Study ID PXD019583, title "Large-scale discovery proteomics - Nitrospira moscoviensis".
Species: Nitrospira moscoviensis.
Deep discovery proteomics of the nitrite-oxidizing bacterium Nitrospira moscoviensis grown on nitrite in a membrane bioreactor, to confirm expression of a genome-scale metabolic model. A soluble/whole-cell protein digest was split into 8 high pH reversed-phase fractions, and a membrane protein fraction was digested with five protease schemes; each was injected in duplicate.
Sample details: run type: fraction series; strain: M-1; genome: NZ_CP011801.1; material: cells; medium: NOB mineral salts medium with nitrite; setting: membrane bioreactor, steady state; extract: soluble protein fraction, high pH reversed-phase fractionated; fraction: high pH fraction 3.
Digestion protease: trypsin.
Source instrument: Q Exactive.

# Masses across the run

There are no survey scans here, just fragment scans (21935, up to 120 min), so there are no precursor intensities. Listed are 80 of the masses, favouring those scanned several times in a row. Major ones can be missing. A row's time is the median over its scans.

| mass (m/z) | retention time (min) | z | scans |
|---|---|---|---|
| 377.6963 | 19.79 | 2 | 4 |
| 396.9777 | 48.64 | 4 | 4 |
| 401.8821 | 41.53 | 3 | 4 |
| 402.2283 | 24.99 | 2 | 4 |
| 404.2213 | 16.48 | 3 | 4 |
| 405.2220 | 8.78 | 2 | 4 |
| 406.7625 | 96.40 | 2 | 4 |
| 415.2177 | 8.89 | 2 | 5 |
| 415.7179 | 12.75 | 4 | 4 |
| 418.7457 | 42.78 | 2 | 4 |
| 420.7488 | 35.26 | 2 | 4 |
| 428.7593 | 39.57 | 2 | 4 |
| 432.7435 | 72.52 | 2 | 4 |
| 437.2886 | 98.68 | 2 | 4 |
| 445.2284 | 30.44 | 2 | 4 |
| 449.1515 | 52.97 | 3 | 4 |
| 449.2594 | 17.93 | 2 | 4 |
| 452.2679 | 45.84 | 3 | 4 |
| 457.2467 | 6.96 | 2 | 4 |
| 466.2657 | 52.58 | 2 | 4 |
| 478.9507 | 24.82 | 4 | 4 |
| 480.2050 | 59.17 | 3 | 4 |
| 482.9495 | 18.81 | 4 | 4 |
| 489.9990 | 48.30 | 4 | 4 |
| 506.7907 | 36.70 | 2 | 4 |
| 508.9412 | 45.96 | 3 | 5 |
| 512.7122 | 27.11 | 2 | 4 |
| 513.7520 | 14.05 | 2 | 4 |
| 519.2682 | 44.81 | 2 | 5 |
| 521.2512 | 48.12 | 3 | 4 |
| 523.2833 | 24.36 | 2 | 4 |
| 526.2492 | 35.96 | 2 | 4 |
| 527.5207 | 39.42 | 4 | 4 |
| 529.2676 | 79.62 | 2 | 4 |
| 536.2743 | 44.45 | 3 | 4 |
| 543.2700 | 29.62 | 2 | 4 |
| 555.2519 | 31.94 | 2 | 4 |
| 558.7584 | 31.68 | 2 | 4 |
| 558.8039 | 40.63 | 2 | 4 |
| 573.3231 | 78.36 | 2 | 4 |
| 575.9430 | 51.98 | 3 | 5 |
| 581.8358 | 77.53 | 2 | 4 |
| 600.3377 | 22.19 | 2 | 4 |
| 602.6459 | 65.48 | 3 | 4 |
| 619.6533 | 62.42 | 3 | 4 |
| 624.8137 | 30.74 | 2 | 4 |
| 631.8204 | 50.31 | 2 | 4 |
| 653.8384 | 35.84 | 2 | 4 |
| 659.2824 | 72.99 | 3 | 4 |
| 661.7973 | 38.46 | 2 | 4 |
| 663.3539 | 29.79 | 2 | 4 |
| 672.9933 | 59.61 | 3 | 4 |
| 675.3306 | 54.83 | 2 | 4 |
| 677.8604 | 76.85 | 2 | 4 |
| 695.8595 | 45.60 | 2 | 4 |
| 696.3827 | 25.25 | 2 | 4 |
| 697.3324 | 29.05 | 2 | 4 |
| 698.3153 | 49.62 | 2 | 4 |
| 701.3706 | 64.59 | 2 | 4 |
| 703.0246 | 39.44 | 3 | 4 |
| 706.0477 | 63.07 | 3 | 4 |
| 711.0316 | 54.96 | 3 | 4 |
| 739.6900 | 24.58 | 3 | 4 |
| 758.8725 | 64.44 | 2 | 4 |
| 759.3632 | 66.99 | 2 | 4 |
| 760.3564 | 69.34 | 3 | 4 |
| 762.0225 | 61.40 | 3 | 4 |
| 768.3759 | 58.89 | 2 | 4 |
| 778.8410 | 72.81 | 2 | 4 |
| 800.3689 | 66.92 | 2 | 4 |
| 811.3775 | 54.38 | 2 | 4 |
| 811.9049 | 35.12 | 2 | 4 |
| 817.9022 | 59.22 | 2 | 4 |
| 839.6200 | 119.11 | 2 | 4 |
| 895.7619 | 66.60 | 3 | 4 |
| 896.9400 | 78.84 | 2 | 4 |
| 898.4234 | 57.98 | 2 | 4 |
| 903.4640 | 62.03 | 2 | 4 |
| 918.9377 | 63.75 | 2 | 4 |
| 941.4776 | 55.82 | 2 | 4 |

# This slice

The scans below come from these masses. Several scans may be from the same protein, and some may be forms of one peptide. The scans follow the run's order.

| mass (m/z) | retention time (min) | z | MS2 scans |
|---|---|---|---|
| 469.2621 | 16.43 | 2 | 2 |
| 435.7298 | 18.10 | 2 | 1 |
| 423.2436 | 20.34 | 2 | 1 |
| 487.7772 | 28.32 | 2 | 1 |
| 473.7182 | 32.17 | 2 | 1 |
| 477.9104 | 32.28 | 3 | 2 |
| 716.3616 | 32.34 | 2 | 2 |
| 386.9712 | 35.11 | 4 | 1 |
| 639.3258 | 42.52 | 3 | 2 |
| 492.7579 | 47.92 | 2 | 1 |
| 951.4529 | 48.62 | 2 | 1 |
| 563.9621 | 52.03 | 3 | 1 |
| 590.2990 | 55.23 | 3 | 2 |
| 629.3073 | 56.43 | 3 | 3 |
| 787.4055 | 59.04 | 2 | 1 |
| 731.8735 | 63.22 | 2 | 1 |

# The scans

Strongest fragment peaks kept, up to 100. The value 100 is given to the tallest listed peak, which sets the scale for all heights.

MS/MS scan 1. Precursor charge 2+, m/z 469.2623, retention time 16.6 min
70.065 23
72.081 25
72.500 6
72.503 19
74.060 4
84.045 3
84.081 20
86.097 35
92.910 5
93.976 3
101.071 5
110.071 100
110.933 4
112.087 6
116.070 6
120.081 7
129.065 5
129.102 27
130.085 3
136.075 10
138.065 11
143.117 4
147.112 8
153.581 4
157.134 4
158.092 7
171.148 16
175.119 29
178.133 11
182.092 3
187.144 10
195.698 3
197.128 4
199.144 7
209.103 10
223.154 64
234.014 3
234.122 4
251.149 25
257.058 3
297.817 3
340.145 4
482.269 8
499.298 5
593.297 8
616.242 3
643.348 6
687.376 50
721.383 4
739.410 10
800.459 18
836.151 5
Match: HISTPLNR
Assignment confidence: probable, 95%
Source protein: Putative Phosphatidylinositol alpha-mannosyltransferase (NITMOv2_3525, A0A0K2GH39)
Fragment assignments:
110.07 → imm H
223.15 → a2
687.38 → y6
86.10 → imm L/I
175.12 → y1
251.15 → b2
70.07 → imm P
800.46 → y7
482.27 → y4-17
158.09 → y1-17
112.09 → imm R-17
499.30 → y4
74.06 → imm T

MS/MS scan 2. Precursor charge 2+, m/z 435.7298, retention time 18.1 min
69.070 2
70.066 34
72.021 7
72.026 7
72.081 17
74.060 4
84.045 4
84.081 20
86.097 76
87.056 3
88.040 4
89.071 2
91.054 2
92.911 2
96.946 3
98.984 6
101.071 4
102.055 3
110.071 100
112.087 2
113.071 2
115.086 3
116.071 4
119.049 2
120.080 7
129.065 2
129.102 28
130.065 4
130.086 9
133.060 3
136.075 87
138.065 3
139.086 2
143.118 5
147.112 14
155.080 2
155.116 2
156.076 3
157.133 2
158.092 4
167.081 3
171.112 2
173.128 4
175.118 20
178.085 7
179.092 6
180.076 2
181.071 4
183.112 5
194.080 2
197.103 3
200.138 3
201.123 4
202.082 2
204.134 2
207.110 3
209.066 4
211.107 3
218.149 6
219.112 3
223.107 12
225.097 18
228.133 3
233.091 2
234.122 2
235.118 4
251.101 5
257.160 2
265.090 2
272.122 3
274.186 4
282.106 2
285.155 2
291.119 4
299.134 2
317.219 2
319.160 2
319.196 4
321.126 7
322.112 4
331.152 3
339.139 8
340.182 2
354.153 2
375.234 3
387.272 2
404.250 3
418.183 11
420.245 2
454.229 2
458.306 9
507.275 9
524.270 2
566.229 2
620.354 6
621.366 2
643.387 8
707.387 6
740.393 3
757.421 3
Match: YSISTTAK
Assignment confidence: confident, 99%
Source protein: Ketol-acid reductoisomerase (NADP(+)) (ilvC, A0A0K2G8M2)
Fragment assignments:
136.08 → imm Y
86.10 → imm L/I
129.10 → y1-18
84.08 → imm K-17
147.11 → y1
223.11 → a2
507.28 → y5
130.09 → y1-17
218.15 → y2
707.39 → y7
620.35 → y6
251.10 → b2
319.20 → y3
201.12 → y2-17
74.06 → imm T
200.14 → y2-18
420.25 → y4
233.09 → b2-18

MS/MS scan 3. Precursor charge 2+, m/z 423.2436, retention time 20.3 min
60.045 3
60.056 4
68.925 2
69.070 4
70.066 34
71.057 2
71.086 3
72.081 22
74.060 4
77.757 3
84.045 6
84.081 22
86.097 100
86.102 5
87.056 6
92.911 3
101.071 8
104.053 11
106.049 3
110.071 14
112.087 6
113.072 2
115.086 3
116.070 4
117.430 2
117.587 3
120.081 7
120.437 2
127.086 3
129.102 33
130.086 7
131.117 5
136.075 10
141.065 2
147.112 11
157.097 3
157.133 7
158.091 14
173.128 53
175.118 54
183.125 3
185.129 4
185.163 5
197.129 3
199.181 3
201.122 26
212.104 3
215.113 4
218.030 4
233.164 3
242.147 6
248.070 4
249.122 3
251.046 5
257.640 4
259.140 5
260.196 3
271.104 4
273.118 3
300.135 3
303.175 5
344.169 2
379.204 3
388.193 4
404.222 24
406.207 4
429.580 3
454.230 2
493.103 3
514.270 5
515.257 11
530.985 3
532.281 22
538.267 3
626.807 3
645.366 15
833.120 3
Match: SLIQTAGR
Assignment confidence: confident, 99%
Source protein: UvrABC system protein B (uvrB, A0A0K2GG86)
Fragment assignments:
86.10 → imm L/I
175.12 → y1
173.13 → a2
201.12 → b2
404.22 → y4
532.28 → y5
645.37 → y6
158.09 → y1-17
515.26 → y5-17
101.07 → imm Q
112.09 → imm R-17
84.05 → imm Q-17
242.15 → int(IQ)
514.27 → y5-18
303.18 → y3
257.64 → y5-18^2
215.11 → y2-17
74.06 → imm T
60.05 → a1

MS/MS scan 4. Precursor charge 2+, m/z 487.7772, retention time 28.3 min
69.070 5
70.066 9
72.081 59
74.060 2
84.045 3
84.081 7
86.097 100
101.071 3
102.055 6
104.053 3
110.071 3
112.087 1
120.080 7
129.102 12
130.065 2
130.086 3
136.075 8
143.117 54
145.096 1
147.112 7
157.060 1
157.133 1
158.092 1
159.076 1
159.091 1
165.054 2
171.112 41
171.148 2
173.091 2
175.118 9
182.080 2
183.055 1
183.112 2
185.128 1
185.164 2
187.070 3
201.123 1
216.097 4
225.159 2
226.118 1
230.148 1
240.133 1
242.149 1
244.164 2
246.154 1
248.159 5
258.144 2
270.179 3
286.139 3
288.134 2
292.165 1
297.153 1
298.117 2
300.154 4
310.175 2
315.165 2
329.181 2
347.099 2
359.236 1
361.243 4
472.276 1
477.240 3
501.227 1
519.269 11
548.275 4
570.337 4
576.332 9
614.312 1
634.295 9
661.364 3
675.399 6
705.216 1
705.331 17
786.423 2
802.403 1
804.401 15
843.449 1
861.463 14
Match: IGEVSQLTK
Assignment confidence: confident, 99%
Source protein: Transcriptional regulator, MerR family (NITMOv2_4462, A0A0K2GIS1)
Fragment assignments:
86.10 → imm L/I
72.08 → imm V
143.12 → a2
171.11 → b2
861.46 → y8
129.10 → y1-18
576.33 → y5
84.08 → imm K-17
147.11 → y1
102.06 → imm E
675.40 → y6
248.16 → y2
300.15 → b3
361.24 → y3
216.10 → int(SQ)
130.09 → y1-17
286.14 → int(GEV)
187.07 → int(GE)
84.05 → imm E-18
101.07 → imm Q
74.06 → imm T
315.17 → int(VSQ)
329.18 → int(SQL)
297.15 → int(VSQ-18)
242.15 → int(QL)
230.15 → y2-18
614.31 → b6
843.45 → y8-18
159.08 → int(GE-28)
472.28 → y4-17

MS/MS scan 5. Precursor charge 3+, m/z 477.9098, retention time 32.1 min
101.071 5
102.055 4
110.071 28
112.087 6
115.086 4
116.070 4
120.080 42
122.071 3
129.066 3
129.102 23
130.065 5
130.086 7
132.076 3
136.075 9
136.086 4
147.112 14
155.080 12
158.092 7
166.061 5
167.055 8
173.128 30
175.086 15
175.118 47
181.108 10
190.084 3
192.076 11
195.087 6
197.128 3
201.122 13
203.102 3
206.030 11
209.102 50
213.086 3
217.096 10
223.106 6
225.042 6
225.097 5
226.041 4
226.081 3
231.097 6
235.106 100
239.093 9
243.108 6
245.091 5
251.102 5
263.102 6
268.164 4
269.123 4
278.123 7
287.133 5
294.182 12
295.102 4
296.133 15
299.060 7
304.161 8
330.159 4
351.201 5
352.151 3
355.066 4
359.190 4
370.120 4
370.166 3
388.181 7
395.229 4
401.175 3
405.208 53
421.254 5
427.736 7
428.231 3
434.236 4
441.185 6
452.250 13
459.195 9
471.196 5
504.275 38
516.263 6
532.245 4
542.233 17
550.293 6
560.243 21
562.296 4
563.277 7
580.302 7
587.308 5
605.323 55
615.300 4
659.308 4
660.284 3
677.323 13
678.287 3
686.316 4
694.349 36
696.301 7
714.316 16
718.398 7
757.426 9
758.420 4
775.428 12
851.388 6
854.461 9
Match: AHSYTPGLTVTER
Assignment confidence: confident, 99%
Source protein: KOW domain-containing protein (NITMOv2_3301, A0A0K2GFR2)
Fragment assignments:
605.32 → y5
405.21 → y3
209.10 → b2
175.12 → y1
504.28 → y4
173.13 → int(TV-28)
110.07 → imm H
560.24 → b5
542.23 → b5-18
714.32 → b7
296.13 → b3
201.12 → int(TV)
775.43 → y7
155.08 → int(PG)
181.11 → a2
854.46 → y8-18
136.08 → imm Y
459.20 → b4
304.16 → y2
427.74 → y8-18^2
278.12 → b3-18
388.18 → y3-17
158.09 → y1-17
696.30 → b7-18
112.09 → imm R-17
223.11 → int(SY-28)
441.19 → b4-18
231.10 → int(TE)
251.10 → int(SY)
225.10 → int(HS)
287.13 → y2-17
587.31 → y5-18
102.06 → imm E
268.16 → int(PGL)
352.15 → int(SYT)
428.23 → y8-17^2
203.10 → int(TE-28)
213.09 → int(TE-18)

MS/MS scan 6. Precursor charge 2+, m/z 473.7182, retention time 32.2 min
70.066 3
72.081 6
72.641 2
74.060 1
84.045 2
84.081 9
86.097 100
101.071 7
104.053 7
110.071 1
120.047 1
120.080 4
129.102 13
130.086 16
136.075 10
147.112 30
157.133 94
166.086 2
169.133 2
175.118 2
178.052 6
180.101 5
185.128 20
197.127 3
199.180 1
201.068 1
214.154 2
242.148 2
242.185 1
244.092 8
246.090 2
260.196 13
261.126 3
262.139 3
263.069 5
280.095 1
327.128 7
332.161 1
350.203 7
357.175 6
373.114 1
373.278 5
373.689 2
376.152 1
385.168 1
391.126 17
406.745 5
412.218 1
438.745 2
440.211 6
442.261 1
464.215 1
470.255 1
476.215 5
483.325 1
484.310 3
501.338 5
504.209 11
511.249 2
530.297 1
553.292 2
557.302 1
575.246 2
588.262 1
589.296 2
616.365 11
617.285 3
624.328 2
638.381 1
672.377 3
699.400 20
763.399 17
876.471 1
Match: MNIYYDK
Assignment confidence: probable, 90%
Source protein: Ketol-acid reductoisomerase (NADP(+)) (ilvC, A0A0K2G8M2)
Fragment assignments:
86.10 → imm L/I
147.11 → y1
130.09 → y1-17
129.10 → y1-18
136.08 → imm Y
84.08 → imm K-17
104.05 → imm M
262.14 → y2
246.09 → b2
588.26 → y4
Likely also present: ALM[+15.9949]DQIIK/2 at m/z 474.26, with b2 185.13, y2 260.20, y3 373.28, y4 501.34, b5 575.25, y5 616.37, y6 763.40

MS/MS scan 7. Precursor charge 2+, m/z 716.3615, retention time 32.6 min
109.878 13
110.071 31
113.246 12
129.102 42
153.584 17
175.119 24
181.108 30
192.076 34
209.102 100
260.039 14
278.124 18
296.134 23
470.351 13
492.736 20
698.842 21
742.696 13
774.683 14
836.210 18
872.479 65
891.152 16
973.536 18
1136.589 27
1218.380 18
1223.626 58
The same neutral mass as scan 5, at another charge and at about the same time. Recurring here: scan 5's b2, b3 and y1.
Match: AHSYTPGLTVTER
Assignment confidence: probable, 90%
Source protein: KOW domain-containing protein (NITMOv2_3301, A0A0K2GFR2)
Fragment assignments:
209.10 → b2
872.48 → y8
1223.63 → y11
110.07 → imm H
181.11 → a2
1136.59 → y10
175.12 → y1
296.13 → b3
278.12 → b3-18
973.54 → y9

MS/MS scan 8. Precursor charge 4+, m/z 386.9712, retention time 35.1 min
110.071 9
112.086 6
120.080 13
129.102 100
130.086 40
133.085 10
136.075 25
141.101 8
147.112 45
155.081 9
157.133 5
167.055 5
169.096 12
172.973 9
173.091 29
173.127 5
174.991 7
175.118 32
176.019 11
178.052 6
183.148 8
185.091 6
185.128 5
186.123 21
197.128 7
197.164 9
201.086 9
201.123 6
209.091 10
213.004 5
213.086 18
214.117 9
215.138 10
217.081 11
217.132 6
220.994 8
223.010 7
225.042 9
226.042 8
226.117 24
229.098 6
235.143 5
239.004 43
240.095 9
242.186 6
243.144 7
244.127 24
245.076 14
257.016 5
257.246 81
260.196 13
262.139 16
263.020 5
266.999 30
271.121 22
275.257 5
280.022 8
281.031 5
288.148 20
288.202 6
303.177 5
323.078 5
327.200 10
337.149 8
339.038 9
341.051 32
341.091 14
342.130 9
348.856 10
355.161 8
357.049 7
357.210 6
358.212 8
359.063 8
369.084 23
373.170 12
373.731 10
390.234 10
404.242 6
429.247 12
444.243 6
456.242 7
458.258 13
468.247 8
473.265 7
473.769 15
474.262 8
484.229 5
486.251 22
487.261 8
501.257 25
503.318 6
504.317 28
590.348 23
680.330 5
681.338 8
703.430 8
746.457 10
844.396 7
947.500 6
Match: KDEILAENKPFIK
Assignment confidence: confident, 99%
Source protein: KOW domain-containing protein (NITMOv2_3301, A0A0K2GFR2)
Fragment assignments:
129.10 → y1-18
147.11 → y1
130.09 → y1-17
504.32 → y4
244.13 → b2
226.12 → b2-18
486.25 → b4
473.77 → y8^2
260.20 → y2
120.08 → imm F
458.26 → a4
373.17 → b3
429.25 → y7-18^2
390.23 → y3-17
746.46 → y6
373.73 → y6^2
355.16 → b3-18
358.21 → int(PFI)
487.26 → int(NKPF)
468.25 → b4-18
242.19 → y2-18

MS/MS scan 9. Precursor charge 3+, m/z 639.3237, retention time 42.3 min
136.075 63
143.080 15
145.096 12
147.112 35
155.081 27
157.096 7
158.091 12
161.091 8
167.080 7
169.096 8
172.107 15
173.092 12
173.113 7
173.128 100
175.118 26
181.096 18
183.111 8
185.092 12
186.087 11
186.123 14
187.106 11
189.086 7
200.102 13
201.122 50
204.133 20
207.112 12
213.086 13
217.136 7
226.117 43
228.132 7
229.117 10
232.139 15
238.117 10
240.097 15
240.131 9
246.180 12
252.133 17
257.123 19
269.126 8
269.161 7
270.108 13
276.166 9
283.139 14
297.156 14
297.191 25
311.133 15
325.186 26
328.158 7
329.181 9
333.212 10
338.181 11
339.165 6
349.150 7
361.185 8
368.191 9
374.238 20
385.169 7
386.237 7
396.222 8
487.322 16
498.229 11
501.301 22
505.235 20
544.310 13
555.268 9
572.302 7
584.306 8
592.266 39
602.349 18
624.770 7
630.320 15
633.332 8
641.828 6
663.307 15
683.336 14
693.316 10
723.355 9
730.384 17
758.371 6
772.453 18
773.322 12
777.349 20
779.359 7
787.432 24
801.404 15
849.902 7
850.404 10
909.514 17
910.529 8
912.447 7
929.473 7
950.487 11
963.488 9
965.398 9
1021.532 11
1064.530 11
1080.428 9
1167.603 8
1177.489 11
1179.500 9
Match: SIQAAYNEEHGITPASVK at M+1
Assignment confidence: confident, 99%
Source protein: UvrABC system protein B (uvrB, A0A0K2GG86)
Fragment assignments:
173.13 → a2
136.08 → imm Y
201.12 → b2
147.11 → y1
501.30 → y5
602.35 → y6
772.45 → y8
909.51 → y9
246.18 → y2
1021.53 → y10-17
333.21 → y3
329.18 → b3
584.31 → y11^2
183.11 → b2-18
1167.60 → y11
386.24 → y4-18
349.15 → int(AYN)
758.37 → y14^2

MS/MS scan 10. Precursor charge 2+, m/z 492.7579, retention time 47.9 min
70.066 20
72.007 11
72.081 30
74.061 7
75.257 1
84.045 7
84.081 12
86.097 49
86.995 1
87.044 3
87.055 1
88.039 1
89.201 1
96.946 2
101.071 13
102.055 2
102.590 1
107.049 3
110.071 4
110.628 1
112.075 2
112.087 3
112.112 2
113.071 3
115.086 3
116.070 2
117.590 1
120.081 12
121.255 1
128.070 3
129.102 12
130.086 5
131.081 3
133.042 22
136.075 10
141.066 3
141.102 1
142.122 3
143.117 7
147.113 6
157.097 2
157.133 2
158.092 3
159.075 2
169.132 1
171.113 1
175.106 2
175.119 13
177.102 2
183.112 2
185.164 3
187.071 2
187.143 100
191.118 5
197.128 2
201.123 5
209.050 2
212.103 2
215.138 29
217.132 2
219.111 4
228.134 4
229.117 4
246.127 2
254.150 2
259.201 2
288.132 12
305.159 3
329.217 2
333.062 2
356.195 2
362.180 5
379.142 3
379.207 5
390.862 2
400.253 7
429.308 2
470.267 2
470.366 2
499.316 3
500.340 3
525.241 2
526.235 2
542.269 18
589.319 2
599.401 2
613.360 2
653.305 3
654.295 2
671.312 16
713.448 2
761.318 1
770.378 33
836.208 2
Match: TLVEYGFR
Assignment confidence: confident, 99%
Source protein: UvrABC system protein B (uvrB, A0A0K2GG86)
Fragment assignments:
187.14 → a2
86.10 → imm L/I
770.38 → y6
72.08 → imm V
215.14 → b2
542.27 → y4
671.31 → y5
175.12 → y1
120.08 → imm F
136.08 → imm Y
74.06 → a1
84.05 → imm E-18
379.21 → y3
201.12 → int(VE-28)
362.18 → y3-17
229.12 → int(VE)
158.09 → y1-17
112.09 → imm R-17
653.31 → y5-18
305.16 → y2-17
102.06 → imm E
525.24 → y4-17
197.13 → b2-18

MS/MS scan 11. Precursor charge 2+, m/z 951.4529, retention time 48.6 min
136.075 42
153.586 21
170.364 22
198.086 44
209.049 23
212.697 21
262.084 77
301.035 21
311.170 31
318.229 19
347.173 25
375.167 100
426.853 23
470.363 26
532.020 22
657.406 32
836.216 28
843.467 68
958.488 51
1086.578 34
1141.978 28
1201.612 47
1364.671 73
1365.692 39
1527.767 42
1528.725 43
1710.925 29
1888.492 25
Match: M[+15.9949]NIYYDKDADIQQIR
Assignment confidence: confident, 99%
Source protein: Ketol-acid reductoisomerase (NADP(+)) (ilvC, A0A0K2G8M2)
Fragment assignments:
375.17 → b3
262.08 → b2
1364.67 → y11
843.47 → y7
958.49 → y8
1201.61 → y10
198.09 → b2-64
136.08 → imm Y
1086.58 → y9
657.41 → y5
311.17 → b3-64
347.17 → a3

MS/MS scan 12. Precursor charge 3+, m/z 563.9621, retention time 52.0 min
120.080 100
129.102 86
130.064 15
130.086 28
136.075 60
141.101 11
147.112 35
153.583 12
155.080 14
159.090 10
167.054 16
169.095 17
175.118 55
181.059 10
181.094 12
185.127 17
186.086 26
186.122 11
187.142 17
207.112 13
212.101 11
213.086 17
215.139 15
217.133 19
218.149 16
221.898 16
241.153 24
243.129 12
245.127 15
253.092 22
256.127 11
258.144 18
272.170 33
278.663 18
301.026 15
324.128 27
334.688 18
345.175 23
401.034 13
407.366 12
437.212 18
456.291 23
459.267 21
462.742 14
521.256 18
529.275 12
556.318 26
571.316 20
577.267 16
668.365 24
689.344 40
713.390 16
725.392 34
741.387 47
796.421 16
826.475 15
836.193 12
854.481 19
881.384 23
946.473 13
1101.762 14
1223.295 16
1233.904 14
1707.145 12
Match: ARGDVIEIFPASSEAK
Assignment confidence: probable, 90%
Source protein: UvrABC system protein B (uvrB, A0A0K2GG86)
Fragment assignments:
120.08 → imm F
129.10 → y1-18
741.39 → b7
689.34 → y7
147.11 → y1
130.09 → y1-17
345.18 → y7^2
854.48 → b8
521.26 → y5
713.39 → a7
218.15 → y2
826.48 → a8
256.13 → int(PAS)

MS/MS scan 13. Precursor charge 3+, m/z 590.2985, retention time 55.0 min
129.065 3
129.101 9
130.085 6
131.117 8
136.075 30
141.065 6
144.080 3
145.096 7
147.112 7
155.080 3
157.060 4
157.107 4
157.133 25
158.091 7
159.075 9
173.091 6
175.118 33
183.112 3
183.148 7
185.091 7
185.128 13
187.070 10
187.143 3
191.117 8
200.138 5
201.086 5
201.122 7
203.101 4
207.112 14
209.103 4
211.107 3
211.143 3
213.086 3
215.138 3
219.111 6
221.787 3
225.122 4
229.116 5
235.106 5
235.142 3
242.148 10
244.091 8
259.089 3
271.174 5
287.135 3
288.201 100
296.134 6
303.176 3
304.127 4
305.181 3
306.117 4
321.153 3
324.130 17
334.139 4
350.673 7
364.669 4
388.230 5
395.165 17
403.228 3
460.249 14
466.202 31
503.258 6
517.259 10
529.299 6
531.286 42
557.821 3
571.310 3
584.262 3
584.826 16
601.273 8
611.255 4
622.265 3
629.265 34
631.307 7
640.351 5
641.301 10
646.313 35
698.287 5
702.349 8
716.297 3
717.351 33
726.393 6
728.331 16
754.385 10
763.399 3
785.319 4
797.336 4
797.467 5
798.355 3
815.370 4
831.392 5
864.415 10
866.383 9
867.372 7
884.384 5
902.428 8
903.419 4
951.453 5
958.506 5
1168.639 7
Match: SRDPQGILAEAQDAAAR
Assignment confidence: probable, 90%
Source protein: tRNA-2-methylthio-N(6)-dimethylallyladenosine synthase (miaB, A0A0K2GCN9)
Fragment assignments:
175.12 → y1
754.39 → b7
641.30 → b6
902.43 → y9
702.35 → y7
631.31 → y6
158.09 → y1-17
726.39 → a7
503.26 → y5
388.23 → y4
831.39 → y8
157.11 → y1-18
321.15 → b6^2

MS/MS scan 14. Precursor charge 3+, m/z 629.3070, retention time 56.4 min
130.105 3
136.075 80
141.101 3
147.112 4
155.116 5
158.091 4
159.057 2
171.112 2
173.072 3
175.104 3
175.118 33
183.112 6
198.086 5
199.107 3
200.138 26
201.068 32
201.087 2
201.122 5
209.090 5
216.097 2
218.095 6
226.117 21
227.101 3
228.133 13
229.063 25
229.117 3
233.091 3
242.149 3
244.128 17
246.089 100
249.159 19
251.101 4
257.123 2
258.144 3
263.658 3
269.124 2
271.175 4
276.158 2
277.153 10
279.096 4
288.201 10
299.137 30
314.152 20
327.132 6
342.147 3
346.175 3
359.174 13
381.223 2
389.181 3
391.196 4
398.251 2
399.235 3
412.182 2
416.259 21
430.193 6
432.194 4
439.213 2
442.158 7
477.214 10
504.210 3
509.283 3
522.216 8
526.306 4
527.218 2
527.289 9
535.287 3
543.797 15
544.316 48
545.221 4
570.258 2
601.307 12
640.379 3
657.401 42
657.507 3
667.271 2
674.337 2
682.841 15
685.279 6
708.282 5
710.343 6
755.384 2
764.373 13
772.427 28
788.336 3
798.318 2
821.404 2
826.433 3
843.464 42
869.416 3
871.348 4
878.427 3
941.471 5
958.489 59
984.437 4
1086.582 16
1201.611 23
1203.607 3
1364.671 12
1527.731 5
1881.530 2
Against scan 11, this peptide measures about 15.99 Da lighter. Shared peaks include that scan's y5, y7, y8, y9, y10 and y11. Shifted by that mass: that scan's b2 to 246.09, b3 to 359.17.
Match: MNIYYDKDADIQQIR
Assignment confidence: confident, 99%
Source protein: Ketol-acid reductoisomerase (NADP(+)) (ilvC, A0A0K2G8M2)
Fragment assignments:
246.09 → b2
136.08 → imm Y
958.49 → y8
544.32 → y4
843.46 → y7
657.40 → y5
175.12 → y1
299.14 → int(YY-28)
772.43 → y6
200.14 → int(NI-28)
229.06 → b2-17
1201.61 → y10
416.26 → y3
249.16 → int(IY-28)
244.13 → int(DK)
1086.58 → y9
543.80 → y9^2
682.84 → y11^2
359.17 → b3
764.37 → y12^2
228.13 → int(NI)
601.31 → y10^2
1364.67 → y11
277.15 → int(IY)
288.20 → y2
527.29 → y4-17
522.22 → int(YDKD)
442.16 → int(YYD)
327.13 → int(YY)
218.10 → a2
430.19 → int(DKDA)
941.47 → y8-17
1527.73 → y12
201.12 → int(DI-28)
391.20 → int(NIY)
158.09 → y1-17
271.18 → y2-17
251.10 → int(YD-28)
279.10 → int(YD)
526.31 → y4-18
640.38 → y5-17
399.24 → y3-17
242.15 → int(IQ)
535.29 → y9-17^2
342.15 → b3-17
869.42 → y14-17^2
229.12 → int(DI)
826.43 → y7-17
257.12 → int(QQ)
398.25 → y3-18

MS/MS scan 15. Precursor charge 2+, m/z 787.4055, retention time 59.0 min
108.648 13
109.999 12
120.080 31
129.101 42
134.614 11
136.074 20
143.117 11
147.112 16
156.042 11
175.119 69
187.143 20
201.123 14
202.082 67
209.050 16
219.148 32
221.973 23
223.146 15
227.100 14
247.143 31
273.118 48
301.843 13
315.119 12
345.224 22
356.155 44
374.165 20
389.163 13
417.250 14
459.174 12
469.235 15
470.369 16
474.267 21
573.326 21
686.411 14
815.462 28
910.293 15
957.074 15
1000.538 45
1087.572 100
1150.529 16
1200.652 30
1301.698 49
Match: NSATLSGQEIVEAVR
Assignment confidence: probable, 90%
Source protein: Ribbon-helix-helix protein CopG domain-containing protein (NITMOv2_0938, A0A0K2G9V2)
Fragment assignments:
1087.57 → y10
175.12 → y1
202.08 → b2
1301.70 → y12
273.12 → b3
1000.54 → y9
356.16 → b4-18
1200.65 → y11
815.46 → y7
345.22 → y3
474.27 → y4
374.17 → b4
469.24 → b5-18
201.12 → int(LS)
686.41 → y6

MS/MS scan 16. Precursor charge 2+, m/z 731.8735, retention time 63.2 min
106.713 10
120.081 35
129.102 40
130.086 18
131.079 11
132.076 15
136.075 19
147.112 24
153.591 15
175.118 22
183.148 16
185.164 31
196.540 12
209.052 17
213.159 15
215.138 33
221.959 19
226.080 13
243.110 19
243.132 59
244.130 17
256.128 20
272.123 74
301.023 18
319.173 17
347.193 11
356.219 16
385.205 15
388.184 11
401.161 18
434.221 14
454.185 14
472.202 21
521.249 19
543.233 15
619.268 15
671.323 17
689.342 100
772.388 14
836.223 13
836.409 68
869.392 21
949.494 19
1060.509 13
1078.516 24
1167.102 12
Relative to scan 12, the neutral mass is about 227.13 Da lighter. The peaks in common include scan 12's y1, y5 and y7.
Match: GDVIEIFPASSEAK
Assignment confidence: confident, 99%
Source protein: UvrABC system protein B (uvrB, A0A0K2GG86)
Fragment assignments:
689.34 → y7
272.12 → b3
836.41 → y8
243.13 → int(IE)
129.10 → y1-18
120.08 → imm F
215.14 → int(IE-28)
185.16 → int(VI-28)
147.11 → y1
472.20 → int(PASSE)
256.13 → int(PAS)
521.25 → y5
949.49 → y9
130.09 → y1-17
244.13 → a3
385.21 → b4
213.16 → int(VI)
434.22 → y4
347.19 → y3

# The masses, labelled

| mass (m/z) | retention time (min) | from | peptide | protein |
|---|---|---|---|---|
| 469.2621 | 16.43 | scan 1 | HISTPLNR | Putative Phosphatidylinositol alpha-mannosyltransferase (A0A0K2GH39) |
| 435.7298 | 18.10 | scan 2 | YSISTTAK | ilvC |
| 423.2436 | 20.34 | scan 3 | SLIQTAGR | uvrB |
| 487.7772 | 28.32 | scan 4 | IGEVSQLTK | Transcriptional regulator, MerR family (A0A0K2GIS1) |
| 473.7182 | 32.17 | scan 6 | MNIYYDK | ilvC |
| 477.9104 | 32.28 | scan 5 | AHSYTPGLTVTER | KOW domain-containing protein (A0A0K2GFR2) |
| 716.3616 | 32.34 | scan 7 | AHSYTPGLTVTER | KOW domain-containing protein (A0A0K2GFR2) |
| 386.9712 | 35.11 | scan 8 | KDEILAENKPFIK | KOW domain-containing protein (A0A0K2GFR2) |
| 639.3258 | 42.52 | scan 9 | SIQAAYNEEHGITPASVK at M+1 | uvrB |
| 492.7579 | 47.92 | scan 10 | TLVEYGFR | uvrB |
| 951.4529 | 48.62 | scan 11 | M[+15.9949]NIYYDKDADIQQIR | ilvC |
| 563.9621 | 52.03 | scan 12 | ARGDVIEIFPASSEAK | uvrB |
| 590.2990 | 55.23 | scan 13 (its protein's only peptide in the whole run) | SRDPQGILAEAQDAAAR | miaB (rests on one peptide) |
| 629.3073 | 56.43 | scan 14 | MNIYYDKDADIQQIR | ilvC |
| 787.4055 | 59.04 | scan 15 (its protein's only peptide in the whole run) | NSATLSGQEIVEAVR | Ribbon-helix-helix protein CopG domain-containing protein (A0A0K2G9V2) (rests on one peptide) |
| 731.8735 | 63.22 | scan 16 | GDVIEIFPASSEAK | uvrB |

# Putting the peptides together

- Scans 2, 6, 11 and 14: 3 peptides of Ketol-acid reductoisomerase (NADP(+)) (ilvC, A0A0K2G8M2). These scans cover residues 1-15 and 247-254 of its 337 residues.
- Scans 3, 9, 10, 12 and 16: 5 peptides of UvrABC system protein B (uvrB, A0A0K2GG86). These scans cover residues 194-209, 359-366, 533-540 and 572-589 of its 665 residues.
- Scans 5, 7 and 8: 2 peptides of KOW domain-containing protein (NITMOv2_3301, A0A0K2GFR2). These scans cover residues 2-14 and 82-94 of its 375 residues.